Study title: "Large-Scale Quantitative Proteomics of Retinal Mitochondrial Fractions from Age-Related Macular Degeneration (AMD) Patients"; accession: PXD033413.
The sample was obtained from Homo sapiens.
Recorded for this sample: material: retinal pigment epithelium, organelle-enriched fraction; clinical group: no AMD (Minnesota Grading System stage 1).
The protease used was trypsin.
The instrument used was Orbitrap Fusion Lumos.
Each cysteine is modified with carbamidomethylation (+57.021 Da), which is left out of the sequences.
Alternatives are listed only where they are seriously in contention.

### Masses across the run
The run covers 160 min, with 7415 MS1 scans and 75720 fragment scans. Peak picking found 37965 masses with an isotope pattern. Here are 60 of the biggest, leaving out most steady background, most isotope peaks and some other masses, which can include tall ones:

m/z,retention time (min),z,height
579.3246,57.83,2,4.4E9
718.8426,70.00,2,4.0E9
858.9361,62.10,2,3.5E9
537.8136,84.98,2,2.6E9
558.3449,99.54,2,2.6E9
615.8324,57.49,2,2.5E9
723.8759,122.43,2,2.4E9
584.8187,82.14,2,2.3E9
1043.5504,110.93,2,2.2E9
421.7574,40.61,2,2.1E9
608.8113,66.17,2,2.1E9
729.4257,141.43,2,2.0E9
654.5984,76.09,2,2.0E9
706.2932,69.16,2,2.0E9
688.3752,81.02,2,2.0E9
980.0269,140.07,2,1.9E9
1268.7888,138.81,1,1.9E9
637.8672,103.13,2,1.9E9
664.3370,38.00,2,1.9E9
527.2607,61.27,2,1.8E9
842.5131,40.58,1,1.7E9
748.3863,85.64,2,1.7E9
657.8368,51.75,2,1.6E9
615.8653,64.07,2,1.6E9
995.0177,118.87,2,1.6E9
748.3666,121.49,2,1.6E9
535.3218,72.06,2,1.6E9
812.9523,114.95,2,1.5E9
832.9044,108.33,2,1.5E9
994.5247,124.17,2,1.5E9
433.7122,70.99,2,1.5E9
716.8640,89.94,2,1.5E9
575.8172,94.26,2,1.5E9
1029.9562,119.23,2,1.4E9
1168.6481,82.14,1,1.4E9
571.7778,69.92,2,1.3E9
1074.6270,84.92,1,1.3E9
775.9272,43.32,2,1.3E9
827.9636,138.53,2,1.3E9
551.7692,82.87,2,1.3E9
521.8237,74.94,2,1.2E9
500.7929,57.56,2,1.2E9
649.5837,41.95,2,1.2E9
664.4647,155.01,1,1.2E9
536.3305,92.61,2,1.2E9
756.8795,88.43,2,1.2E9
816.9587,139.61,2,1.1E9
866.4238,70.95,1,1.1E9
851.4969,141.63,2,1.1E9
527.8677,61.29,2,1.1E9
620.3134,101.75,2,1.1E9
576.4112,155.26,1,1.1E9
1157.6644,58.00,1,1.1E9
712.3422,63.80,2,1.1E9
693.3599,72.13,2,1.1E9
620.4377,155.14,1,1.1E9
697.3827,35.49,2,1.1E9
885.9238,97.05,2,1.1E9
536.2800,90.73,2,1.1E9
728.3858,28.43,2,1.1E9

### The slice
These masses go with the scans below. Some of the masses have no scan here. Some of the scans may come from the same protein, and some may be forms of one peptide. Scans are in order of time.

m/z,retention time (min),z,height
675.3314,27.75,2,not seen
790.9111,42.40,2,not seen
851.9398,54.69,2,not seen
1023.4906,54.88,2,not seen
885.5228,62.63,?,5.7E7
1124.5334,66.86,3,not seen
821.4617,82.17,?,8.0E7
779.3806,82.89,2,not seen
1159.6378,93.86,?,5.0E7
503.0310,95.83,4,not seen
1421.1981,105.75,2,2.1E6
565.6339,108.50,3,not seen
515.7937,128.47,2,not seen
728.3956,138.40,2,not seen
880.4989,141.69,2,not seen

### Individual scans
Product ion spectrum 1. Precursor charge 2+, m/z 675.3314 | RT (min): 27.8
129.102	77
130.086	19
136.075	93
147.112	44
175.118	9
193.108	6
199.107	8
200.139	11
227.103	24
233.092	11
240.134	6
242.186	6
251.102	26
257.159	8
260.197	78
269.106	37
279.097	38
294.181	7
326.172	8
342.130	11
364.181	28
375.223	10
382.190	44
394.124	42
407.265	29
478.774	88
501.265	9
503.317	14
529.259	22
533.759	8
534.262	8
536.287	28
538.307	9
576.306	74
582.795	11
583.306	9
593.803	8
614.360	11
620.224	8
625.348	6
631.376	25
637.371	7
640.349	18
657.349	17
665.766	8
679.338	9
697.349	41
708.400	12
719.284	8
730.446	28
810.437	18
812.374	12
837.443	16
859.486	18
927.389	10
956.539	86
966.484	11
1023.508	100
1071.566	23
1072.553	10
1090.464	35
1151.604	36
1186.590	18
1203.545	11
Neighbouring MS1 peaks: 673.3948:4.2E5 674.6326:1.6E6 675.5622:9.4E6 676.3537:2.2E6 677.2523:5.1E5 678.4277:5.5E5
Assignments: y1+ = 147.112, y2+ = 260.197, y3+ = 375.223, y4+ = 503.317, y5+ = 631.376, y6+ = 730.446, y7+ = 859.486, y8+ = 956.539, y8++ = 478.774, y9+ = 1071.566, y9++ = 536.287, y10+ = 1186.590, y10++ = 593.803, b2+ = 279.097, b3+ = 394.124, b5+ = 620.224, b6+ = 719.284, b9+ = 1090.464, b10+ = 1203.545, y1-H2O+ = 129.102, y1-NH3+ = 130.086, y2-H2O+ = 242.186, a2+ = 251.102, internal PE-CO = 199.107, internal PE = 227.103, internal QK = 257.159, internal PEV = 326.172, internal DPE = 342.130, internal PEVQKD = 697.349, Imm-Y = 136.075
Peptide matches:
#1 YDDPEVQKDIK, probability 0.99

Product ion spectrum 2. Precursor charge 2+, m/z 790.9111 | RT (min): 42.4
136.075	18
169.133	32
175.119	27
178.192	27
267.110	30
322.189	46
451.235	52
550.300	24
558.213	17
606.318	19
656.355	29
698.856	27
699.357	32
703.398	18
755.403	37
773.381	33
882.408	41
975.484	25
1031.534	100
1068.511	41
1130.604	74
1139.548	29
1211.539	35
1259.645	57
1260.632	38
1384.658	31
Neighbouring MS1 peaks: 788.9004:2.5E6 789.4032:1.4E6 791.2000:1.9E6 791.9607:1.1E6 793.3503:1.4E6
Assignments: y1+ = 175.119, y6+ = 656.355, y9+ = 1031.534, y10+ = 1130.604, y11+ = 1259.645, y12++ = 698.856, y13++ = 755.403, b3+ = 322.189, b4+ = 451.235, b5+ = 550.300, internal HE = 267.110, y12++ isotope = 699.357
Peptide matches:
#1 AIHEVFEVGVTSHR, probability 0.99

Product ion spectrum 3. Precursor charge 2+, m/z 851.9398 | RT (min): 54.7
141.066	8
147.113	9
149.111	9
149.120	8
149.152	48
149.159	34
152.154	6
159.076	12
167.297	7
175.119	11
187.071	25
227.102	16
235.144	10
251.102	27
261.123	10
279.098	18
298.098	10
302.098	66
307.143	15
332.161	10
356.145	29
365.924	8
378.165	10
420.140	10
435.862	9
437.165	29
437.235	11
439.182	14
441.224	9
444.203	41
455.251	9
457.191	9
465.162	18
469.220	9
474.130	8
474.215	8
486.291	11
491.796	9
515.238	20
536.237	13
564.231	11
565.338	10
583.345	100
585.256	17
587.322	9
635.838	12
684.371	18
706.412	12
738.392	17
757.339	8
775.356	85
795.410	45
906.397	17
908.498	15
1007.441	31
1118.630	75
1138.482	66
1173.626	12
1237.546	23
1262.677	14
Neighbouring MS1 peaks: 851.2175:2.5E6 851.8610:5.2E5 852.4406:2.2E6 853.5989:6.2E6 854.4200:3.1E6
Assignments: y1+ = 175.119, y8+ = 738.392, y9+ = 795.410, y10+ = 908.498, y12+ = 1118.630, b2+ = 227.102, b3+ = 356.145, b4+ = 457.191, b5+ = 585.256, b4-H2O+ = 439.182
Peptide matches:
#1 PEETQPLLGPPGGSAPR, probability 0.99

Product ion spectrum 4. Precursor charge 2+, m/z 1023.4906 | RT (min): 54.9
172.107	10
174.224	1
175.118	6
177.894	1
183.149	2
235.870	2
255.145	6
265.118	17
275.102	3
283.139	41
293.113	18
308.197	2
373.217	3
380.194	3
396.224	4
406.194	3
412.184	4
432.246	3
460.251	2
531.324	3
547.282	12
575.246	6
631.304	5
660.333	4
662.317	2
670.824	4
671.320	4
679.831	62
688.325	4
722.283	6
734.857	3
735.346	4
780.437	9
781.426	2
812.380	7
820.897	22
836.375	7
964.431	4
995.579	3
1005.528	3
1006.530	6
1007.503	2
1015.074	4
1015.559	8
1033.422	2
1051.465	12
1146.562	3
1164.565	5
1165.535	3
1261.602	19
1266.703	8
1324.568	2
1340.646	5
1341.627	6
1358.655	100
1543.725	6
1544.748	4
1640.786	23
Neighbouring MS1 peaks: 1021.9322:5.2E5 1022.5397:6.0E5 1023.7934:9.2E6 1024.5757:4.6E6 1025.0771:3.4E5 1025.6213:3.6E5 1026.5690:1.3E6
Assignments: y1+ = 175.118, y3+ = 373.217, y4+ = 460.251, y5+ = 547.282, y6+ = 662.317, y8+ = 836.375, y9+ = 964.431, y10+ = 1051.465, y12+ = 1261.602, y12++ = 631.304, y13+ = 1358.655, y13++ = 679.831, y15+ = 1543.725, y16+ = 1640.786, y16++ = 820.897, b2+ = 293.113, b3+ = 406.194, b6+ = 688.325, y13-H2O+ = 1340.646, y13-NH3+ = 1341.627, y13-H2O++ = 670.824, y13-NH3++ = 671.320, y14-H2O++ = 734.857, y14-NH3++ = 735.346, y16-NH3++ = 812.380, b2-H2O+ = 275.102, a2+ = 265.118, a6+ = 660.333, internal PGQ = 283.139, internal PPL = 308.197, internal PGQP = 380.194, internal IPGQ = 396.224
Peptide matches:
#1 EYIPGQPPLSQSSDSSPTR, probability 0.99

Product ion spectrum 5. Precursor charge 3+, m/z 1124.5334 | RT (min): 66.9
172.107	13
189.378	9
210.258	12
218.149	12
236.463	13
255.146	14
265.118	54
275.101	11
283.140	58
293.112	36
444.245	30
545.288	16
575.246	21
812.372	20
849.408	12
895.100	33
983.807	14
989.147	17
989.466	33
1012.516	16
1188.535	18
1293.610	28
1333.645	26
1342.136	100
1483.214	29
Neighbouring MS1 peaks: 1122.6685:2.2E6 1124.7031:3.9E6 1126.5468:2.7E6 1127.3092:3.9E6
Assignments: y2+ = 218.149, y4+ = 444.245, y5+ = 545.288, y10+ = 1012.516, y16++ = 849.408, y23++ = 1188.535, y25++ = 1293.610, y26++ = 1342.136, y29++ = 1483.214, b2+ = 293.112, y26-NH3++ = 1333.645, b2-H2O+ = 275.101, a2+ = 265.118, internal PGQ = 283.140
Peptide matches:
#1 EYIPGQPPLSQSSDSSPTRN[Deamidated]SEPAGLETPEAK with an M+1 precursor, probability 0.85

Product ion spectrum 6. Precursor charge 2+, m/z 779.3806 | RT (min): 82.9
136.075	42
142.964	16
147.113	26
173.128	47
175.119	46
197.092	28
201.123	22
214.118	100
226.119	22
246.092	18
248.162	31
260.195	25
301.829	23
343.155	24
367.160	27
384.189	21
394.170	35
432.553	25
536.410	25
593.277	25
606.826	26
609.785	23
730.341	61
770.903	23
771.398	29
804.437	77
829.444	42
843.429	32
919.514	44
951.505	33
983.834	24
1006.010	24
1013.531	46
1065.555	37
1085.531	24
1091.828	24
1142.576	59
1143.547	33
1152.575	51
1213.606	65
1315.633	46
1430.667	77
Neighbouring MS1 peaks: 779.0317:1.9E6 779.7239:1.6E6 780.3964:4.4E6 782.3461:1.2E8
Assignments: y1+ = 147.113, y2+ = 248.162, y5+ = 593.277, y6+ = 730.341, y7+ = 843.429, y9+ = 1013.531, y10+ = 1142.576, y11+ = 1213.606, b2+ = 214.118, b2-NH3+ = 197.092
Peptide matches:
#1 VNMAEGIIHDTETK, probability 0.99

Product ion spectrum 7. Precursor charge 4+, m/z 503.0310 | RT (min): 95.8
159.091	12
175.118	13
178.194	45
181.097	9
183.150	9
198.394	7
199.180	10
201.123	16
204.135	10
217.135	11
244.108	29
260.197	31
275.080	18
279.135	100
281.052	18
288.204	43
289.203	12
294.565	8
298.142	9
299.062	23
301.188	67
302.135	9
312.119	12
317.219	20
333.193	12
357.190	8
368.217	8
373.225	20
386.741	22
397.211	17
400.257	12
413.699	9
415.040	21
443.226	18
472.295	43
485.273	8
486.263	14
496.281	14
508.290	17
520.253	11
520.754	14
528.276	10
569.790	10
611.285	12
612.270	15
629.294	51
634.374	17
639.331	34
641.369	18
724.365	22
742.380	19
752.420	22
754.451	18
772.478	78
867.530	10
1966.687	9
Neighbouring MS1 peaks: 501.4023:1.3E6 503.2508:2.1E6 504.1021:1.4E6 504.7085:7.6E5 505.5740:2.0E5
Assignments: none
Peptide matches: unidentified

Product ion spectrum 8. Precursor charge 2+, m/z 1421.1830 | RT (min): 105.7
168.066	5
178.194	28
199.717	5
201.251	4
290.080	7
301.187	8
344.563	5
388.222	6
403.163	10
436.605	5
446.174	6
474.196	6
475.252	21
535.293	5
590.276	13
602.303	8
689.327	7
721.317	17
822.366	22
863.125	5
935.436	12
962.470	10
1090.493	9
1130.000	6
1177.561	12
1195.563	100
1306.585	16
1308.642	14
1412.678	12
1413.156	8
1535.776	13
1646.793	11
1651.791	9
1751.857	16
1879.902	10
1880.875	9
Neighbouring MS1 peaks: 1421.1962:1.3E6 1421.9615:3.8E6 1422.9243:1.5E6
Assignments: y3+ = 301.187, y4+ = 388.222, y5+ = 475.252, y6+ = 590.276, y7+ = 721.317, y8+ = 822.366, y9+ = 935.436, y11+ = 1195.563, y12+ = 1308.642, y14+ = 1535.776, y16+ = 1751.857, y17+ = 1879.902, b5+ = 602.303, b6+ = 689.327, b9+ = 962.470, b12+ = 1306.585, b15+ = 1646.793, y11-H2O+ = 1177.561, parent-NH3++ = 1412.678, internal CE = 290.080, internal CEL = 403.163
Peptide matches:
#1 AKCELSSSVQTDINLPYLTMDSSGPK, probability 0.99

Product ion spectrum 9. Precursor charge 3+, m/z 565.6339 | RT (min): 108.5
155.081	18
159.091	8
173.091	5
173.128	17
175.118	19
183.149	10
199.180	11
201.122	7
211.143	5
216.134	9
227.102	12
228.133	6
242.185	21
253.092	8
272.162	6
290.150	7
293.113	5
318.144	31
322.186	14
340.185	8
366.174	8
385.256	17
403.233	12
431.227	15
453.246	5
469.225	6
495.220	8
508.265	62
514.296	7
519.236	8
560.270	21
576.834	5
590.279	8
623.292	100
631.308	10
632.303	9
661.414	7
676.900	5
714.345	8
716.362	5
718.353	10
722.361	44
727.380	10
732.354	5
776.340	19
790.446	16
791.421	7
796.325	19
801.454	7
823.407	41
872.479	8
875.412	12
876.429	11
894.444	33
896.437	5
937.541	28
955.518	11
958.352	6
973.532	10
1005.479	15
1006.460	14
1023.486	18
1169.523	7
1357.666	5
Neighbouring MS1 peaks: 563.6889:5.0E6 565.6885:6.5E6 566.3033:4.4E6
Assignments: y1+ = 175.118, y2+ = 322.186, y3+ = 508.265, y4+ = 623.292, y5+ = 722.361, y6+ = 823.407, y7+ = 894.444, y8+ = 1023.486, b2+ = 242.185, b7+ = 801.454, b8+ = 872.479, b9+ = 973.532, y7-H2O+ = 876.429, y8-H2O+ = 1005.479, y8-NH3+ = 1006.460, y9-NH3++ = 560.270, y12-H2O++ = 718.353, b9-H2O+ = 955.518, internal PG = 155.081, internal AT = 173.091, internal TV-CO = 173.128, internal TV = 201.122, internal PGY = 318.144, internal PGYL = 431.227, internal PGYLEA = 631.308, Imm-W = 159.091
Peptide matches:
#1 LKPGYLEATVDWFR, probability 0.99
Likely also present: GVSAIVYMVDAADQEK [z=3] - y4+ = 519.236, y5+ = 590.279, y7+ = 776.340, y8+ = 875.412

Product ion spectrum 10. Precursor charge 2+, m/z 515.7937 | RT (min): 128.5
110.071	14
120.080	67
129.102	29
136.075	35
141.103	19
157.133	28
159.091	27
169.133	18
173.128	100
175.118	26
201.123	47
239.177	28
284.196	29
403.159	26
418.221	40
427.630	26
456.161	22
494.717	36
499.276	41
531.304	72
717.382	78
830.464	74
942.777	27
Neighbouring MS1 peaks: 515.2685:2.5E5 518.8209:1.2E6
Assignments: y1+ = 175.118, y3+ = 418.221, y4+ = 531.304, y5+ = 717.382, y6+ = 830.464, b2+ = 201.123, a2+ = 173.128, Imm-W = 159.091
Peptide matches:
#1 SILWIWGR, probability 0.99

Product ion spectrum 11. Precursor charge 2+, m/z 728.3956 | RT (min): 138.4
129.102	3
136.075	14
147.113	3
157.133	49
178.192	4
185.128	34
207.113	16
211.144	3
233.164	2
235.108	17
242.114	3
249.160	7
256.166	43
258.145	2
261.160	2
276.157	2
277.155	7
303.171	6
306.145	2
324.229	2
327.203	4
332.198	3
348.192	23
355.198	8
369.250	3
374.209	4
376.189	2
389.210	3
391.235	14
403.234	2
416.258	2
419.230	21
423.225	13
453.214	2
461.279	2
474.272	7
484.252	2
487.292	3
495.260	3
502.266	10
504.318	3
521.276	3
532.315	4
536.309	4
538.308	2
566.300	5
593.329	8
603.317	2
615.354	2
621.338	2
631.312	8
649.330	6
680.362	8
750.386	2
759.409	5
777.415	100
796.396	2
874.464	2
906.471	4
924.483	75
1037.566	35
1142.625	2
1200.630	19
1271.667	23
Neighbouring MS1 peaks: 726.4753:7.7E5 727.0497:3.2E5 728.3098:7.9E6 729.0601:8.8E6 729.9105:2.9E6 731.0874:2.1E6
Assignments: y1+ = 147.113, y2+ = 276.157, y3+ = 423.225, y4+ = 536.309, y5+ = 593.329, y6+ = 680.362, y7+ = 777.415, y7++ = 389.210, y8+ = 924.483, y9+ = 1037.566, y10+ = 1200.630, y11+ = 1271.667, b2+ = 185.128, b3+ = 256.166, b4+ = 419.230, b5+ = 532.315, y1-H2O+ = 129.102, y2-H2O+ = 258.145, y7-H2O+ = 759.409, y8-H2O+ = 906.471, a2+ = 157.133, a4+ = 391.235, a5+ = 504.318, internal AY-CO = 207.113, internal LF-CO = 233.164, internal AY = 235.108, internal PSG = 242.114, internal YL-CO = 249.160, internal LF = 261.160, internal YL = 277.155, internal IAY = 348.192, internal PSGL = 355.198, internal IAYL = 461.279, internal AYLF = 495.260, internal PSGLF = 502.266, internal YLFP = 521.276, internal PSGLFE = 631.312, Imm-Y = 136.075
Peptide matches:
#1 AIAYLFPSGLFEK, probability 0.99

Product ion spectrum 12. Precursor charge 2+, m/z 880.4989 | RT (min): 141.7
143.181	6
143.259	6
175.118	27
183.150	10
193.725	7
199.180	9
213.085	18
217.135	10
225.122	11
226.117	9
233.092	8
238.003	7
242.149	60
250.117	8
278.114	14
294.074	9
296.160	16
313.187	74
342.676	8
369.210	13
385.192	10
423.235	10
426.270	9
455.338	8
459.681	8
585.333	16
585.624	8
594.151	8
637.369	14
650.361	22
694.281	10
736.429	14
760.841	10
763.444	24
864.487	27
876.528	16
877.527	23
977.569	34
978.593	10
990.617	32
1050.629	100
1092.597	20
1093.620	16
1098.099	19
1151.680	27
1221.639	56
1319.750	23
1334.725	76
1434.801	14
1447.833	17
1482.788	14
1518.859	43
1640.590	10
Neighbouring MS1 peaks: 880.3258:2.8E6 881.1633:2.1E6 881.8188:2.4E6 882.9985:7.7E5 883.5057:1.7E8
Assignments: y1+ = 175.118, y3+ = 423.235, y5+ = 637.369, y6+ = 736.429, y7+ = 864.487, y8+ = 977.569, y9+ = 1092.597, y10+ = 1221.639, y11+ = 1334.725, y12+ = 1447.833, y13+ = 1518.859, b2+ = 242.149, b3+ = 313.187, b4+ = 426.270, b2-NH3+ = 225.122, b3-NH3+ = 296.160, b12-H2O+ = 1319.750
Peptide matches:
#1 LQAILEDIQVTLFTR, probability 0.99

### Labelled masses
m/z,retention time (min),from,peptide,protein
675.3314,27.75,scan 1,YDDPEVQKDIK,HSPA9
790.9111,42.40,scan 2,AIHEVFEVGVTSHR,RRAGC
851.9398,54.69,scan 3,PEETQPLLGPPGGSAPR,SLC2A8
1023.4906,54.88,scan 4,EYIPGQPPLSQSSDSSPTR,EPRS1
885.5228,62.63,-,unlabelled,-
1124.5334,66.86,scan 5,EYIPGQPPLSQSSDSSPTRN[Deamidated]SEPAGLETPEAK with an M+1 precursor,EPRS1
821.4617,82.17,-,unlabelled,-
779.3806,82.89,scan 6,VNMAEGIIHDTETK,HSPA9
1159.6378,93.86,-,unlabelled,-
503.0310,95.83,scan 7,unlabelled,-
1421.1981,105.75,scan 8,AKCELSSSVQTDINLPYLTMDSSGPK,HSPA9
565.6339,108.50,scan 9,LKPGYLEATVDWFR,PPA1
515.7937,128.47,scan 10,SILWIWGR,TTC17
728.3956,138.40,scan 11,AIAYLFPSGLFEK,MRPS9
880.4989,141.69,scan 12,LQAILEDIQVTLFTR,EPRS1

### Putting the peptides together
- Scans 1, 6 and 8: 3 peptides of Stress-70 protein, mitochondrial (HSPA9, P38646). These scans cover residues 128-138, 315-340 and 582-595 of its 679 residues.
- Scans 4, 5 and 12: 3 peptides of Bifunctional glutamate/proline--tRNA ligase (EPRS1, P07814). These scans cover residues 871-902 and 1401-1415 of its 1512 residues.